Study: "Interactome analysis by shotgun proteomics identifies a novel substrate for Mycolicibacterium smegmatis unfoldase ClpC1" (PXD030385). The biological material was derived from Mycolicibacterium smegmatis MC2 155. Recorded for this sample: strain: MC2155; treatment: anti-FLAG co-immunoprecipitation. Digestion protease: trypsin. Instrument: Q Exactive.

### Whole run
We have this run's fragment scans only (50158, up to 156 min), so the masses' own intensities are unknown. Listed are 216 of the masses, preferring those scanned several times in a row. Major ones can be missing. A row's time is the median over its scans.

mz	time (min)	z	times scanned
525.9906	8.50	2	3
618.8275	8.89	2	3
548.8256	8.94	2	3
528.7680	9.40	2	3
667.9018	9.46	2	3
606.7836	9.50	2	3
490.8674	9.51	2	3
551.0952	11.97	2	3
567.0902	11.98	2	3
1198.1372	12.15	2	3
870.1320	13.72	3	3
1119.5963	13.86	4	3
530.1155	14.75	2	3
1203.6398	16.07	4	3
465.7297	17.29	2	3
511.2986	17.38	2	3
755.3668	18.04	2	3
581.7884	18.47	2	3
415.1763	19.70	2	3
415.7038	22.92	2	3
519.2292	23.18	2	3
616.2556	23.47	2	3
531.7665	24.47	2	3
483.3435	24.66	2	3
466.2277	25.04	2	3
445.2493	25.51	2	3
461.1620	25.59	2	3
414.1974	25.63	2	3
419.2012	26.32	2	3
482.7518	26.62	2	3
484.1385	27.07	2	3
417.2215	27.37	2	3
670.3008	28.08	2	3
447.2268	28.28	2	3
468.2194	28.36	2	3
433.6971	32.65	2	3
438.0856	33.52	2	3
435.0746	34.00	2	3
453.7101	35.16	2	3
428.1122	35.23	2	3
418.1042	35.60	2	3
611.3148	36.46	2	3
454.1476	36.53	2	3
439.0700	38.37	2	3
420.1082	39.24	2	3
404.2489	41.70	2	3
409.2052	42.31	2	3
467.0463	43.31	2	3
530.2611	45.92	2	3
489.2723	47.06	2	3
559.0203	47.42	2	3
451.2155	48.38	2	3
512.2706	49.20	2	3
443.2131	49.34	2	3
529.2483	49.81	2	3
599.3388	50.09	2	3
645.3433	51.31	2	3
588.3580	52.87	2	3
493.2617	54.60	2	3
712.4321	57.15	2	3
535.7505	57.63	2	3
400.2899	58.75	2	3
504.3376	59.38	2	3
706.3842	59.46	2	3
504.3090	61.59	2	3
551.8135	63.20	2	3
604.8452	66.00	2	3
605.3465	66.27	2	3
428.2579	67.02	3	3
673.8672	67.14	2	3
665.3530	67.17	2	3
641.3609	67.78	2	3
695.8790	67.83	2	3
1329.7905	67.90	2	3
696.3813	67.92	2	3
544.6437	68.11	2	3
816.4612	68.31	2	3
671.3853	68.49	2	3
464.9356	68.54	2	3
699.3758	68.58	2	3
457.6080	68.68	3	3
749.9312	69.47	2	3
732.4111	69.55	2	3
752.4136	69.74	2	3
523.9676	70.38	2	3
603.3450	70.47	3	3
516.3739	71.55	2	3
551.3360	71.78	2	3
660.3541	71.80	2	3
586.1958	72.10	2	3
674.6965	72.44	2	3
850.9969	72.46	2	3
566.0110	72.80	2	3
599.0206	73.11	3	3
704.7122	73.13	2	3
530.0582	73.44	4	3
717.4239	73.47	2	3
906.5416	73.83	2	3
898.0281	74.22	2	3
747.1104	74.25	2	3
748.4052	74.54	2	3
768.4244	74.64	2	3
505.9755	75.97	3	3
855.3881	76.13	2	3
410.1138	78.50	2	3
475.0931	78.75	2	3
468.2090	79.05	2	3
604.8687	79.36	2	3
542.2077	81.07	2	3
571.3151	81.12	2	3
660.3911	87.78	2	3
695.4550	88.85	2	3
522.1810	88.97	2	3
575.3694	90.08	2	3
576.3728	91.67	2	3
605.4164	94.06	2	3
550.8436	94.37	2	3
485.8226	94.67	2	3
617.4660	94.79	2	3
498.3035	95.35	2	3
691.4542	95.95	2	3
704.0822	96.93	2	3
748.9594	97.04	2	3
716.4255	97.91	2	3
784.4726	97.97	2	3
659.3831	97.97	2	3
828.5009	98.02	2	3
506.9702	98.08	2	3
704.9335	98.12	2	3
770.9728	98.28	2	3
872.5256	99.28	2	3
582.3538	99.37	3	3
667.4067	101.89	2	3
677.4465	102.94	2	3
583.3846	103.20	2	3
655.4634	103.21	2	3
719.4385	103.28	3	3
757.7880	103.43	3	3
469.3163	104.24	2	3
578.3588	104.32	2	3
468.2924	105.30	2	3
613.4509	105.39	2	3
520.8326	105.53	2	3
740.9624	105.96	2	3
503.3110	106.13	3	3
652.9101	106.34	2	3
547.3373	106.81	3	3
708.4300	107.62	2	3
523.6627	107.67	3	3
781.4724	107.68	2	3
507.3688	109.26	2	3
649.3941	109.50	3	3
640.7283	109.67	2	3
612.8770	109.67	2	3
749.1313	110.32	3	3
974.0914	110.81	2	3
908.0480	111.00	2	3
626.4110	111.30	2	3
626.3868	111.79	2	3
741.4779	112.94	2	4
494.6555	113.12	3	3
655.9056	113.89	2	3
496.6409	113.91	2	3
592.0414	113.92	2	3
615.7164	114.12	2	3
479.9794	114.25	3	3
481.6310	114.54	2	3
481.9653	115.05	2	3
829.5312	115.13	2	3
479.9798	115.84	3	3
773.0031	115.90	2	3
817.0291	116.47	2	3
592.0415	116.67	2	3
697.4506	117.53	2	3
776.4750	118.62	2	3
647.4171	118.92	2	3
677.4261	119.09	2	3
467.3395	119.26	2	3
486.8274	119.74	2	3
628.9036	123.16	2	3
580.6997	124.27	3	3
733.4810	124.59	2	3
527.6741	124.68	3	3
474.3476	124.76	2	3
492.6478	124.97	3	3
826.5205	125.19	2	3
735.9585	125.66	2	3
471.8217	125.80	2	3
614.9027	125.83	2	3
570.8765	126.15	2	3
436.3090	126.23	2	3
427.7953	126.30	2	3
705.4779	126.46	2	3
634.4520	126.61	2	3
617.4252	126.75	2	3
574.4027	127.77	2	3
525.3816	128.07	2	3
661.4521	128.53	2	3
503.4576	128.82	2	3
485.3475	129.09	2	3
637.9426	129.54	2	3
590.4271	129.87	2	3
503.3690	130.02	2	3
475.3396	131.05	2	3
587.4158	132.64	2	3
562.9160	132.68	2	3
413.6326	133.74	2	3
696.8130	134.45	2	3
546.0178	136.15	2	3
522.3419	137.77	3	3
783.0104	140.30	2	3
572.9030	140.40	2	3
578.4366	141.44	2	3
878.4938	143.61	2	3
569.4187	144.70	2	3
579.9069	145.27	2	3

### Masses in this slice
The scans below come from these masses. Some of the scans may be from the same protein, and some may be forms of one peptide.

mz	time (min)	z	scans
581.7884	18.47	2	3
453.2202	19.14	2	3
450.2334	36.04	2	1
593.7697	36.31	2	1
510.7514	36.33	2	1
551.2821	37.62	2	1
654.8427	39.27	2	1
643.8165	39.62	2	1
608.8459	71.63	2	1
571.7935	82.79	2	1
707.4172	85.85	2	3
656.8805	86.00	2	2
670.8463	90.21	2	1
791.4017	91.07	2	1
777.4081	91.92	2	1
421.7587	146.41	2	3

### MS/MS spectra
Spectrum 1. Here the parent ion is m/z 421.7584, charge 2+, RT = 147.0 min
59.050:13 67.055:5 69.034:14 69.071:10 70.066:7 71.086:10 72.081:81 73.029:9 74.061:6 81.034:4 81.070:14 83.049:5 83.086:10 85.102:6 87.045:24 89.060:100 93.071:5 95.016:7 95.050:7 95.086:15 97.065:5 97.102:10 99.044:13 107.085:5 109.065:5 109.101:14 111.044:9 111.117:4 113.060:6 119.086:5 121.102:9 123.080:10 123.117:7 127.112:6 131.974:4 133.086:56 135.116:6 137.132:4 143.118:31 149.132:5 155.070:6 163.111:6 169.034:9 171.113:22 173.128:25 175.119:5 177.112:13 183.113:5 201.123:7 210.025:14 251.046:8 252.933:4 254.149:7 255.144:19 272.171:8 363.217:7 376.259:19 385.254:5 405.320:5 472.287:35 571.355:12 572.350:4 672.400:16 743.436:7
Explained peaks:
| m/z | ion |
|---|---|
| 175.12 | y1 |
| 272.17 | y2 |
| 385.25 | y3 |
| 472.29 | y4 |
| 672.40 | y6 |
| 743.44 | y7 |
| 171.11 | b2 |
| 255.14 | y2-NH3 |
| 363.22 | y7-H2O++ |
| 254.15 | b3-H2O |
| 143.12 | a2 |
| 70.07 | immonium P |
| 72.08 | immonium V |
| 74.06 | immonium T |
Suggested sequence: VATVSLPR, probability 0.99

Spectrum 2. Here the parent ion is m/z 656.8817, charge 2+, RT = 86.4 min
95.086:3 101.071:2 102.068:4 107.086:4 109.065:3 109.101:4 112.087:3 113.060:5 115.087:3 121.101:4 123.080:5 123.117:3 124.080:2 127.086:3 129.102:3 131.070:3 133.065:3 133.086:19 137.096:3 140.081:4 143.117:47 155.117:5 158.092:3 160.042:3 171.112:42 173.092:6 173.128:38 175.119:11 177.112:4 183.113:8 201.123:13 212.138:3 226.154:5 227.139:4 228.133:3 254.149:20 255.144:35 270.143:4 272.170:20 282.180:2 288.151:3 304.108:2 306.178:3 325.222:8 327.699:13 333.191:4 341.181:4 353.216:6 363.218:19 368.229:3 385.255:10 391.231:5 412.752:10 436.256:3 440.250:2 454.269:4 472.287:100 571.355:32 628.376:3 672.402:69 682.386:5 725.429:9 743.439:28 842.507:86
Relative to scan 1, the neutral mass is about 470.25 Da heavier. The peaks in common include that scan's y1, y2, y3, y4, y6 and y7.
Explained peaks:
| m/z | ion |
|---|---|
| 175.12 | y1 |
| 272.17 | y2 |
| 385.26 | y3 |
| 472.29 | y4 |
| 571.36 | y5 |
| 672.40 | y6 |
| 743.44 | y7 |
| 842.51 | y8 |
| 228.13 | b2 |
| 158.09 | y1-NH3 |
| 255.14 | y2-NH3 |
| 368.23 | y3-NH3 |
| 327.70 | y6-H2O++ |
| 725.43 | y7-H2O |
| 363.22 | y7-H2O++ |
| 412.75 | y8-H2O++ |
| 143.12 | int(VA-CO) |
| 171.11 | int(VA) |
| 173.09 | int(AT) |
| 173.13 | int(TV-CO) |
| 183.11 | int(TV-H2O) |
| 201.12 | int(TV) |
| 112.09 | immonium R-NH3 |
Suggested sequence: LNSRVATVSLPR, probability 0.90

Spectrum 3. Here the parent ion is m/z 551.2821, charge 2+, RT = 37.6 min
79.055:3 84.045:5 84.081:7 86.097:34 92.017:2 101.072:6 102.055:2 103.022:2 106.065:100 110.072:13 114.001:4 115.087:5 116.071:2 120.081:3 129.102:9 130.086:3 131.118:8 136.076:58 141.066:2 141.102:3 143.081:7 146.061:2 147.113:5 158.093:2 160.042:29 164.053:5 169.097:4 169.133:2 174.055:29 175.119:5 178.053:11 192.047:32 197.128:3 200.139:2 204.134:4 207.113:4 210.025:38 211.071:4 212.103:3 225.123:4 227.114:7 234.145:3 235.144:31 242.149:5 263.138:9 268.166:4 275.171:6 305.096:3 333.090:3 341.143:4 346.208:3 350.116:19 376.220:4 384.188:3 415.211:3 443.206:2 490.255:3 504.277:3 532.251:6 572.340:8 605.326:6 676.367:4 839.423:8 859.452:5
Explained peaks:
| m/z | ion |
|---|---|
| 147.11 | y1 |
| 204.13 | y2 |
| 275.17 | y3 |
| 346.21 | y4 |
| 504.28 | y6 |
| 605.33 | y7 |
| 676.37 | y8 |
| 839.42 | y9 |
| 263.14 | b2 |
| 129.10 | y1-H2O |
| 130.09 | y1-NH3 |
| 235.14 | a2 |
| 84.08 | immonium K-NH3 |
| 136.08 | immonium Y |
Suggested sequence: YVYATGTAAGK, probability 0.99

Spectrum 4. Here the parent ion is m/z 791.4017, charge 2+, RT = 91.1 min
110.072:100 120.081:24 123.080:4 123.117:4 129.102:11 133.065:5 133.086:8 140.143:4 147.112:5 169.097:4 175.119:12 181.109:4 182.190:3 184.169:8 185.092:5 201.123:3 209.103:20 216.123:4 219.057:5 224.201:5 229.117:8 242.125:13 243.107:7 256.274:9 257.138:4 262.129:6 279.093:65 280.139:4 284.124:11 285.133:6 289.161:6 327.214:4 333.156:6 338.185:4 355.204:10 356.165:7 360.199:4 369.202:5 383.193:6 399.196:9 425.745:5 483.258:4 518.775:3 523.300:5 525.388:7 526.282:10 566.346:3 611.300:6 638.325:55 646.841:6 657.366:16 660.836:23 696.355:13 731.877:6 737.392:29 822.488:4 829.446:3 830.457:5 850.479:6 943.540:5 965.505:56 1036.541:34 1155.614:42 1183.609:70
Explained peaks:
| m/z | ion |
|---|---|
| 399.20 | y4 |
| 242.13 | b2 |
| 355.20 | b3 |
| 523.30 | b5 |
| 638.33 | b6 |
| 737.39 | b7 |
| 369.20 | b7++ |
| 850.48 | b8 |
| 425.75 | b8++ |
| 965.51 | b9 |
| 483.26 | b9++ |
| 1036.54 | b10 |
| 518.78 | b10++ |
| 1183.61 | b11 |
| 660.84 | b12++ |
| 696.36 | b13++ |
| 731.88 | b14++ |
| 338.19 | b3-NH3 |
| 360.20 | b7-H2O++ |
| 327.21 | a3 |
| 822.49 | a8 |
| 1155.61 | a11 |
| 169.10 | int(PA) |
| 181.11 | int(HA-CO) |
| 201.12 | int(ID-CO) |
| 209.10 | int(HA) |
| 229.12 | int(ID) |
| 257.14 | int(FH-CO) |
| 280.14 | int(HAA) |
| 284.12 | int(PAD) |
| 285.13 | int(FH) |
| 383.19 | int(PADV) |
| 611.30 | int(PADVID) |
| 110.07 | immonium H |
| 120.08 | immonium F |
Suggested sequence: (fo)-GRIPADVIDAFHAAT, probability 0.65

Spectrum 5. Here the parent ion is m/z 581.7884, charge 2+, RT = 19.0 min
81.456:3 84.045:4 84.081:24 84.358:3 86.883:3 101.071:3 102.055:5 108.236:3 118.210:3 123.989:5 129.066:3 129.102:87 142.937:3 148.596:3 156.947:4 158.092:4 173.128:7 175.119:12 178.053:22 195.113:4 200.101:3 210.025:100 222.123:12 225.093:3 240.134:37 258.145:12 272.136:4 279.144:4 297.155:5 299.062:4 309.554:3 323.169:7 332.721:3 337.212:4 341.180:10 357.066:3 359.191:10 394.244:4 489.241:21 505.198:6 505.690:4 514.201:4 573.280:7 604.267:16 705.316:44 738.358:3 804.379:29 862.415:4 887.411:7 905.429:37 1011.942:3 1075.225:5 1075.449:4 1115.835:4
Explained peaks:
| m/z | ion |
|---|---|
| 175.12 | y1 |
| 489.24 | y4 |
| 604.27 | y5 |
| 705.32 | y6 |
| 804.38 | y7 |
| 905.43 | y8 |
| 258.15 | b2 |
| 359.19 | b3 |
| 158.09 | y1-NH3 |
| 272.14 | y2-NH3 |
| 240.13 | b2-H2O |
| 341.18 | b3-H2O |
| 102.06 | a1 |
| 84.05 | immonium E-H2O |
| 84.08 | immonium K-NH3 |
Suggested sequence: EKTVTDEANR, probability 0.98

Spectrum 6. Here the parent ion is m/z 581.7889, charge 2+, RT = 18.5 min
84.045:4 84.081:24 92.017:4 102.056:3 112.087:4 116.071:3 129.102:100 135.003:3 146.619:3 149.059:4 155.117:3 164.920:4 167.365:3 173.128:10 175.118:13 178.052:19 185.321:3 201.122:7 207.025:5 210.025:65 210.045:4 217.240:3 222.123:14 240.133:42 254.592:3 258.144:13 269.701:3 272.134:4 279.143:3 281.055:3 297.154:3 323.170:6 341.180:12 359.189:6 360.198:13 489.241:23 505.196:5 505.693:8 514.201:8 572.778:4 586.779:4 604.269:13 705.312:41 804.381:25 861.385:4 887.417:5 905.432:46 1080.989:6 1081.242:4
The same precursor as scan 5. Shared peaks include that scan's b2, b3, y1, y4, y5, y6, y7 and y8.
Explained peaks:
| m/z | ion |
|---|---|
| 175.12 | y1 |
| 360.20 | y3 |
| 489.24 | y4 |
| 604.27 | y5 |
| 705.31 | y6 |
| 804.38 | y7 |
| 905.43 | y8 |
| 258.14 | b2 |
| 359.19 | b3 |
| 272.13 | y2-NH3 |
| 887.42 | y8-H2O |
| 240.13 | b2-H2O |
| 341.18 | b3-H2O |
| 102.06 | a1 |
| 572.78 | p-H2O++ |
| 173.13 | int(TV-CO) |
| 201.12 | int(TV) |
| 84.05 | immonium E-H2O |
| 84.08 | immonium K-NH3 |
| 112.09 | immonium R-NH3 |
Suggested sequence: EKTVTDEANR, probability 0.99

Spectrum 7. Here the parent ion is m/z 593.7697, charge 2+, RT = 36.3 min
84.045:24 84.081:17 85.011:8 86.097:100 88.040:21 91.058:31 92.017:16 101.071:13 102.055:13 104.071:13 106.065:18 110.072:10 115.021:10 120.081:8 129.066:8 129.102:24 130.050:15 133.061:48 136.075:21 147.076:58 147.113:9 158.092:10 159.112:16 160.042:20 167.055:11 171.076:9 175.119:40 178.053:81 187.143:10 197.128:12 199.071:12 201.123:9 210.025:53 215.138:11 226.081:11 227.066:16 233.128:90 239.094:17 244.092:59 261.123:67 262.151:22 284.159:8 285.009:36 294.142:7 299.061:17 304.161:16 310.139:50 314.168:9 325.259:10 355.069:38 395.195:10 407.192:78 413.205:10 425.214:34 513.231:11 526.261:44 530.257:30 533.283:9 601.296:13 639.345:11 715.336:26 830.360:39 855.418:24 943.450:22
Explained peaks:
| m/z | ion |
|---|---|
| 175.12 | y1 |
| 304.16 | y2 |
| 530.26 | y4 |
| 601.30 | y5 |
| 715.34 | y6 |
| 830.36 | y7 |
| 943.45 | y8 |
| 244.09 | b2 |
| 158.09 | y1-NH3 |
| 513.23 | y4-NH3 |
| 226.08 | b2-H2O |
| 227.07 | b2-NH3 |
| 88.04 | a1 |
| 84.05 | immonium E-H2O |
| 86.10 | immonium L/I |
| 101.07 | immonium Q |
| 102.06 | immonium E |
Suggested sequence: DQIDNAPEER, probability 0.99

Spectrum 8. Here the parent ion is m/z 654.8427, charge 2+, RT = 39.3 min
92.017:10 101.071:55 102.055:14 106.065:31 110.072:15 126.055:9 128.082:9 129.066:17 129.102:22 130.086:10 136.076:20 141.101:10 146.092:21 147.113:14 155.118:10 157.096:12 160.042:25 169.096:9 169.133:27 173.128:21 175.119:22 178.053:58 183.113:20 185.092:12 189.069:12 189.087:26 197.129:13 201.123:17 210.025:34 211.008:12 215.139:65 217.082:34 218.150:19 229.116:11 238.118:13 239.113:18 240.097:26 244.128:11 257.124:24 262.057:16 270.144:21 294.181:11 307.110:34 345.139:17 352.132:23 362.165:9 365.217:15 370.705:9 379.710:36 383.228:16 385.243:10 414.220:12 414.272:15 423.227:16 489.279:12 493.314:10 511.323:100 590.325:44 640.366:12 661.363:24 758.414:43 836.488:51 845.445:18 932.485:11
Explained peaks:
| m/z | ion |
|---|---|
| 147.11 | y1 |
| 218.15 | y2 |
| 414.27 | y4 |
| 511.32 | y5 |
| 640.37 | y6 |
| 836.49 | y8 |
| 217.08 | b2 |
| 345.14 | b3 |
| 129.10 | y1-H2O |
| 130.09 | y1-NH3 |
| 201.12 | y2-NH3 |
| 189.09 | a2 |
| 294.18 | int(PPV) |
| 365.22 | int(PPVA) |
| 423.23 | int(PVEP) |
| 101.07 | immonium Q |
| 102.06 | immonium E |
Suggested sequence: SEQQPVEPPVAK, probability 0.99

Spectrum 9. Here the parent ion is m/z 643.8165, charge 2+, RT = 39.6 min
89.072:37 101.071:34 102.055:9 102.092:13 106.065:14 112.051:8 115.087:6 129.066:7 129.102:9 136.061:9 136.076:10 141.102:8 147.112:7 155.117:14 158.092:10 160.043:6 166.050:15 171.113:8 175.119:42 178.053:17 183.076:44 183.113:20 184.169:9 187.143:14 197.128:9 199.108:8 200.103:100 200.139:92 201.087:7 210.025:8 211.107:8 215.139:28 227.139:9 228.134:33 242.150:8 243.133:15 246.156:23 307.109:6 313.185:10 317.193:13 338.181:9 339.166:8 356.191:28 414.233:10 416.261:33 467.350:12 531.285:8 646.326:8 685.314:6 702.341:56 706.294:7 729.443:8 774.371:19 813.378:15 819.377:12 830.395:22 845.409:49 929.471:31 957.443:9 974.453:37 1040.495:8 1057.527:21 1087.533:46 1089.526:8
Explained peaks:
| m/z | ion |
|---|---|
| 175.12 | y1 |
| 246.16 | y2 |
| 317.19 | y3 |
| 416.26 | y4 |
| 531.29 | y5 |
| 774.37 | y7 |
| 845.41 | y8 |
| 974.45 | y9 |
| 1087.53 | y10 |
| 200.10 | b2 |
| 313.19 | b3 |
| 158.09 | y1-NH3 |
| 183.08 | b2-NH3 |
| 242.15 | int(VAA) |
| 101.07 | immonium Q |
| 102.06 | immonium E |
Suggested sequence: AQLEAENDVAAR, probability 0.90

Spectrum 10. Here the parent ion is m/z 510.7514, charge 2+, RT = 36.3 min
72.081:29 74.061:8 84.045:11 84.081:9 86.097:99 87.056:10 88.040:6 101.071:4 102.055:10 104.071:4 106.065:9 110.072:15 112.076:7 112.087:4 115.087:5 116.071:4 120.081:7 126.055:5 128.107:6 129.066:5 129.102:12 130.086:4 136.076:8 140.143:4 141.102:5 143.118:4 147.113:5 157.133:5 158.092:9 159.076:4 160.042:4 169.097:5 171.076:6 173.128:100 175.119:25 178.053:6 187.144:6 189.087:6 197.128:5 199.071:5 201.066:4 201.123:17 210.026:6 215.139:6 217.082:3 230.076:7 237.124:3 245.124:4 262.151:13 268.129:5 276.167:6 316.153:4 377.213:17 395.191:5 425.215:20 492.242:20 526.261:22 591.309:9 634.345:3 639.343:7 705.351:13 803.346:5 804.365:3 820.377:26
Explained peaks:
| m/z | ion |
|---|---|
| 175.12 | y1 |
| 276.17 | y2 |
| 377.21 | y3 |
| 492.24 | y4 |
| 591.31 | y5 |
| 705.35 | y6 |
| 820.38 | y7 |
| 201.12 | b2 |
| 316.15 | b3 |
| 158.09 | y1-NH3 |
| 803.35 | y7-NH3 |
| 173.13 | a2 |
| 189.09 | int(DT-CO) |
| 199.07 | int(DT-H2O) |
| 217.08 | int(DT) |
| 230.08 | int(DN) |
| 72.08 | immonium V |
| 74.06 | immonium T |
| 86.10 | immonium L/I |
| 87.06 | immonium N |
| 88.04 | immonium D |
| 112.09 | immonium R-NH3 |
Suggested sequence: SLDNVDTTR, probability 0.98

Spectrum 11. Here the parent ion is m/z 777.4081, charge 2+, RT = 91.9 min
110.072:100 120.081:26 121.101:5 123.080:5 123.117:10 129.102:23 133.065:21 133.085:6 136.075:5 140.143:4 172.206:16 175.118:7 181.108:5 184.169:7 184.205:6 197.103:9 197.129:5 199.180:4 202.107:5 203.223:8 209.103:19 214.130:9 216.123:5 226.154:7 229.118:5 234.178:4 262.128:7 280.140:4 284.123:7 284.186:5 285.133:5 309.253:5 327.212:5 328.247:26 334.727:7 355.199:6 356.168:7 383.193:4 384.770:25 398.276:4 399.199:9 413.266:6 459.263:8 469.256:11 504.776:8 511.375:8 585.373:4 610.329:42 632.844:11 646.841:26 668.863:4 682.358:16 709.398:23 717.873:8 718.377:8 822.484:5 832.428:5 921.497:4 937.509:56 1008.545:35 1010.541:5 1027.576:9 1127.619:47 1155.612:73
Explained peaks:
| m/z | ion |
|---|---|
| 399.20 | y4 |
| 214.13 | b2 |
| 327.21 | b3 |
| 610.33 | b6 |
| 709.40 | b7 |
| 355.20 | b7++ |
| 822.48 | b8 |
| 937.51 | b9 |
| 469.26 | b9++ |
| 1008.55 | b10 |
| 504.78 | b10++ |
| 1155.61 | b11 |
| 646.84 | b12++ |
| 682.36 | b13++ |
| 717.87 | b14++ |
| 197.10 | b2-NH3 |
| 1127.62 | a11 |
| 181.11 | int(HA-CO) |
| 209.10 | int(HA) |
| 229.12 | int(ID) |
| 280.14 | int(HAA) |
| 284.12 | int(PAD) |
| 285.13 | int(FH) |
| 383.19 | int(PADV) |
| 110.07 | immonium H |
| 120.08 | immonium F |
| 718.38 | b14++ isotope |
Suggested sequence: GRIPADVIDAFHAAT, probability 0.99

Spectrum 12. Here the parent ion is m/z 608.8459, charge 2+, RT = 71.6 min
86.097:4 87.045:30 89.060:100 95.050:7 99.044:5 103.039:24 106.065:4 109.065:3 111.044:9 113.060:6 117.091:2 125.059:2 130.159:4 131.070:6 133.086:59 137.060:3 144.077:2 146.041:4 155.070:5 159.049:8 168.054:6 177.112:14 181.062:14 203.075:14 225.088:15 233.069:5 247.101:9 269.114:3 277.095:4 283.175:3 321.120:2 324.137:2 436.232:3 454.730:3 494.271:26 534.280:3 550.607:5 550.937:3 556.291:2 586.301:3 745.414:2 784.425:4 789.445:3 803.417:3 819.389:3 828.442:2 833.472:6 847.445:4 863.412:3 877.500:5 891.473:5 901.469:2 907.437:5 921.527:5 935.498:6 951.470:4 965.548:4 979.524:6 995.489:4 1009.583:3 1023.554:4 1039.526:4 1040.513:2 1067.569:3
Explained peaks: no assignments
Suggested sequence: not identified

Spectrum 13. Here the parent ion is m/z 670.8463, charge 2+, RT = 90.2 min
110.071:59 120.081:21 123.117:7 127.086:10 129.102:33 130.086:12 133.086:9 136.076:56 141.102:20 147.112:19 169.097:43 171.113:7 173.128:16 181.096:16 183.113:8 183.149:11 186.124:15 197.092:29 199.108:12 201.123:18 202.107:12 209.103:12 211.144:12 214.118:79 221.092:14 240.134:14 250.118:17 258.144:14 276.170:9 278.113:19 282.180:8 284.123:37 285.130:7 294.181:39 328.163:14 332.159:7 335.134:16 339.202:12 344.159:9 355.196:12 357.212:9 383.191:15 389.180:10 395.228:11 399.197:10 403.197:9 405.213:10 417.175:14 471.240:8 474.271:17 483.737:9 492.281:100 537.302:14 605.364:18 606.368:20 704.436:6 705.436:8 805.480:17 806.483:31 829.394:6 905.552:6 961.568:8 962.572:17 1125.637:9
Explained peaks:
| m/z | ion |
|---|---|
| 399.20 | y4 |
| 211.14 | b2 |
| 282.18 | b3 |
| 183.15 | a2 |
| 110.07 | immonium H |
| 120.08 | immonium F |
Suggested sequence: IPADVIDAFHAAT, probability 0.90

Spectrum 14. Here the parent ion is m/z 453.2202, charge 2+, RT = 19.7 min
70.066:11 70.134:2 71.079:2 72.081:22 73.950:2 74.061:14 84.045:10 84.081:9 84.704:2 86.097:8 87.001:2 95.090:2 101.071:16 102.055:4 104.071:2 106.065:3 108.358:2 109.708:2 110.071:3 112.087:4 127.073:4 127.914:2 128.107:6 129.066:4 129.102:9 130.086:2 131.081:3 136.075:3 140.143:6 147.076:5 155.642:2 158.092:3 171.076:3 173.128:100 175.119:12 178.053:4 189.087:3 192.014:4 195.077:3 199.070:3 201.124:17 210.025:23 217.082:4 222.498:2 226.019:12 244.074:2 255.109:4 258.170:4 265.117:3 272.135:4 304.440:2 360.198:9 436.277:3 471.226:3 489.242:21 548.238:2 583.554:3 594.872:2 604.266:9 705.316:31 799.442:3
Relative to scan 5, the neutral mass is about 257.14 Da lighter. Shared peaks include that scan's y1, y4, y5 and y6.
Explained peaks:
| m/z | ion |
|---|---|
| 175.12 | y1 |
| 360.20 | y3 |
| 489.24 | y4 |
| 604.27 | y5 |
| 705.32 | y6 |
| 201.12 | b2 |
| 158.09 | y1-NH3 |
| 272.14 | y2-NH3 |
| 471.23 | y4-H2O |
| 74.06 | a1 |
| 173.13 | a2 |
| 189.09 | int(TD-CO) |
| 199.07 | int(TD-H2O) |
| 217.08 | int(TD) |
| 72.08 | immonium V |
| 84.05 | immonium E-H2O |
| 102.06 | immonium E |
| 112.09 | immonium R-NH3 |
Suggested sequence: TVTDEANR, probability 0.98

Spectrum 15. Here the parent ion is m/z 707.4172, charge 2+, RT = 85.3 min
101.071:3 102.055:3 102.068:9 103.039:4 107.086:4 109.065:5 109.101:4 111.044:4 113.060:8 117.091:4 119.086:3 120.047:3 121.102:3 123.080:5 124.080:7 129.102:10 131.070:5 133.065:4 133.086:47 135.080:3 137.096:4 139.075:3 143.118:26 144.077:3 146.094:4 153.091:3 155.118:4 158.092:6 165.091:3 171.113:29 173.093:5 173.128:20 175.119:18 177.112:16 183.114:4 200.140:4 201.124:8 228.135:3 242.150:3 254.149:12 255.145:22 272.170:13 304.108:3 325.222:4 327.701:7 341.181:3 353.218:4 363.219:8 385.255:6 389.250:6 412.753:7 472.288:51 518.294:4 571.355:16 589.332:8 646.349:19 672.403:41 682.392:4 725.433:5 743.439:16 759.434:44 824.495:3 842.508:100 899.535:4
Against scan 2, this peptide measures about 101.07 Da heavier. The peaks in common include scan 2's y1, y2, y3, y4, y5, y6, y7 and y8.
Explained peaks:
| m/z | ion |
|---|---|
| 175.12 | y1 |
| 272.17 | y2 |
| 385.26 | y3 |
| 472.29 | y4 |
| 571.36 | y5 |
| 672.40 | y6 |
| 743.44 | y7 |
| 842.51 | y8 |
| 158.09 | y1-NH3 |
| 255.15 | y2-NH3 |
| 327.70 | y6-H2O++ |
| 725.43 | y7-H2O |
| 363.22 | y7-H2O++ |
| 824.50 | y8-H2O |
| 412.75 | y8-H2O++ |
| 143.12 | int(VA-CO) |
| 171.11 | int(VA) |
| 173.09 | int(AT) |
| 173.13 | int(TV-CO) |
| 183.11 | int(TV-H2O) |
| 200.14 | int(LN-CO) |
| 201.12 | int(TV) |
| 228.14 | int(LN) |
Suggested sequence: TLNSRVATVSLPR, probability 0.90

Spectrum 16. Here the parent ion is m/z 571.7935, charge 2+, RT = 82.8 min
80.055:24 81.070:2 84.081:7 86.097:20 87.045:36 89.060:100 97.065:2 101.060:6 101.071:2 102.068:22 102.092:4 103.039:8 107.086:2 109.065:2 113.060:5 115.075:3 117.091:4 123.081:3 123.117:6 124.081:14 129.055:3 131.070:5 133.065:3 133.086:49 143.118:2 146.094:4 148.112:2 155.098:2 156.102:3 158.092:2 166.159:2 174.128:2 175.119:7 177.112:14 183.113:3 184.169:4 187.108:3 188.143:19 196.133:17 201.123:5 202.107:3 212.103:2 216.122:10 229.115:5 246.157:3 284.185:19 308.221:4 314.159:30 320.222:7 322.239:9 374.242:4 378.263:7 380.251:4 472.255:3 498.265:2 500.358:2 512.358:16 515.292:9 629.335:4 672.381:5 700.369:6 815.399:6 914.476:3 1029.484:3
Explained peaks:
| m/z | ion |
|---|---|
| 175.12 | y1 |
| 246.16 | y2 |
| 515.29 | y5 |
| 629.34 | y6 |
| 700.37 | y7 |
| 815.40 | y8 |
| 914.48 | y9 |
| 1029.48 | y10 |
| 229.12 | b2 |
| 158.09 | y1-NH3 |
| 498.27 | y5-NH3 |
| 201.12 | a2 |
| 86.10 | immonium L/I |
Suggested sequence: IDVDANPATAR, probability 0.90

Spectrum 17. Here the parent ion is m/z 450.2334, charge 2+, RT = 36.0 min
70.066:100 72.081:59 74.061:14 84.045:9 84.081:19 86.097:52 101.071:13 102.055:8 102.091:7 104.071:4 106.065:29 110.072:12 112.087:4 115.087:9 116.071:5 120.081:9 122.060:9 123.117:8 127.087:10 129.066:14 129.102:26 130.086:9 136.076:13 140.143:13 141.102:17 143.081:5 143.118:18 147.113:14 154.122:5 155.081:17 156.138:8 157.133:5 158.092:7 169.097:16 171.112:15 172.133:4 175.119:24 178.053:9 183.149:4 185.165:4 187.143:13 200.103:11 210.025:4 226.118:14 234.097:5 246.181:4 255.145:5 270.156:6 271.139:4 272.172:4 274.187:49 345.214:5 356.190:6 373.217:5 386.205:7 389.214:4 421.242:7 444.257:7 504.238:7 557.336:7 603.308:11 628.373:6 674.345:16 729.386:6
Explained peaks:
| m/z | ion |
|---|---|
| 175.12 | y1 |
| 274.19 | y2 |
| 389.21 | y3 |
| 504.24 | y4 |
| 603.31 | y5 |
| 674.35 | y6 |
| 386.21 | y7++ |
| 129.07 | b2 |
| 226.12 | b3 |
| 158.09 | y1-NH3 |
| 101.07 | a2 |
| 70.07 | immonium P |
| 72.08 | immonium V |
| 112.09 | immonium R-NH3 |
Suggested sequence: AGPAVDDVR, probability 0.99

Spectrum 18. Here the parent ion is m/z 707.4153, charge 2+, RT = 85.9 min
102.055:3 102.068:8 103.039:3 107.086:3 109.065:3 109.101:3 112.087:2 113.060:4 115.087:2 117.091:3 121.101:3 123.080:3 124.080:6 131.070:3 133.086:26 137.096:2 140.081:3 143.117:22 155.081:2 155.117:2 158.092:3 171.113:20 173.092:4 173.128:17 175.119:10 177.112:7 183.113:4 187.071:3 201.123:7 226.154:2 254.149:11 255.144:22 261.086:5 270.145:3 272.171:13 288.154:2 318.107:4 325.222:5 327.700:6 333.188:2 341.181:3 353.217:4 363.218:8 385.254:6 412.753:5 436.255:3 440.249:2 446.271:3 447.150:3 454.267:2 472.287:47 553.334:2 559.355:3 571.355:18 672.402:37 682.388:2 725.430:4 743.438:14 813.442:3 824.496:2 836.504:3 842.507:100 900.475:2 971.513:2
Same precursor as scan 15. Shared peaks include that scan's y1, y2, y3, y4, y5, y6, y7 and y8.
Explained peaks:
| m/z | ion |
|---|---|
| 175.12 | y1 |
| 272.17 | y2 |
| 385.25 | y3 |
| 472.29 | y4 |
| 571.36 | y5 |
| 672.40 | y6 |
| 743.44 | y7 |
| 842.51 | y8 |
| 158.09 | y1-NH3 |
| 255.14 | y2-NH3 |
| 327.70 | y6-H2O++ |
| 725.43 | y7-H2O |
| 363.22 | y7-H2O++ |
| 824.50 | y8-H2O |
| 412.75 | y8-H2O++ |
| 143.12 | int(VA-CO) |
| 155.08 | int(AT-H2O) |
| 171.11 | int(VA) |
| 173.09 | int(AT) |
| 173.13 | int(TV-CO) |
| 183.11 | int(TV-H2O) |
| 201.12 | int(TV) |
| 270.15 | int(TVS-H2O) |
| 288.15 | int(TVS) |
| 112.09 | immonium R-NH3 |
Suggested sequence: TLNSRVATVSLPR, probability 0.99

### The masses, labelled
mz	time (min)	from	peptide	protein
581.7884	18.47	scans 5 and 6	EKTVTDEANR	rplQ
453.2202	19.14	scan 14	TVTDEANR	rplQ
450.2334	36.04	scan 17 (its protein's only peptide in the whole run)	AGPAVDDVR	pyrF (rests on one peptide)
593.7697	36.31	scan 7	DQIDNAPEER	tuf
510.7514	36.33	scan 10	SLDNVDTTR	Alpha/beta hydrolase (A0R0N6)
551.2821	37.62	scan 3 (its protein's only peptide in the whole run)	YVYATGTAAGK	methylmalonate-semialdehyde dehydrogenase (CoA acylating) (I7FBH2) (rests on one peptide)
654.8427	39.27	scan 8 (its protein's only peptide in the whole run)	SEQQPVEPPVAK	Protease 2 (A0R4H9) (rests on one peptide)
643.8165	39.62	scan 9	AQLEAENDVAAR	Alpha/beta hydrolase (A0R0N6)
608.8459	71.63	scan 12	unknown	-
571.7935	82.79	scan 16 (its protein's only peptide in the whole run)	IDVDANPATAR	trxA (rests on one peptide)
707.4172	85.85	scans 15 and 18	TLNSRVATVSLPR	Trypsin (P00761) of Sus scrofa, a contaminant
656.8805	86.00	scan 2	LNSRVATVSLPR	Trypsin (P00761) of Sus scrofa, a contaminant
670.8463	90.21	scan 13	IPADVIDAFHAAT	lsr2
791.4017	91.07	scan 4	(fo)-GRIPADVIDAFHAAT (uncertain)	lsr2, if the peptide is right
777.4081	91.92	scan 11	GRIPADVIDAFHAAT	lsr2
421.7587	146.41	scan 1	VATVSLPR	Trypsin (P00761) of Sus scrofa, a contaminant

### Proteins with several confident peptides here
- Scans 1, 2, 15 and 18: 3 peptides of Trypsin (P00761, Sus scrofa), a common contaminant. These scans cover residues 103-115 of its 231 residues.
- Scans 5, 6 and 14: 2 peptides of Large ribosomal subunit protein bL17 (rplQ, A0QSL9). These scans cover residues 118-127 of its 199 residues.
- Scans 9 and 10: 2 peptides of Alpha/beta hydrolase (MSMEG_4450, A0R0N6). These scans cover residues 102-110 and 215-226 of its 311 residues.
- Scans 11 and 13: 2 peptides of Nucleoid-associated protein Lsr2 (lsr2, I7GA06). These scans cover residues 100-114 of its 114 residues. Scan 4 may belong here too.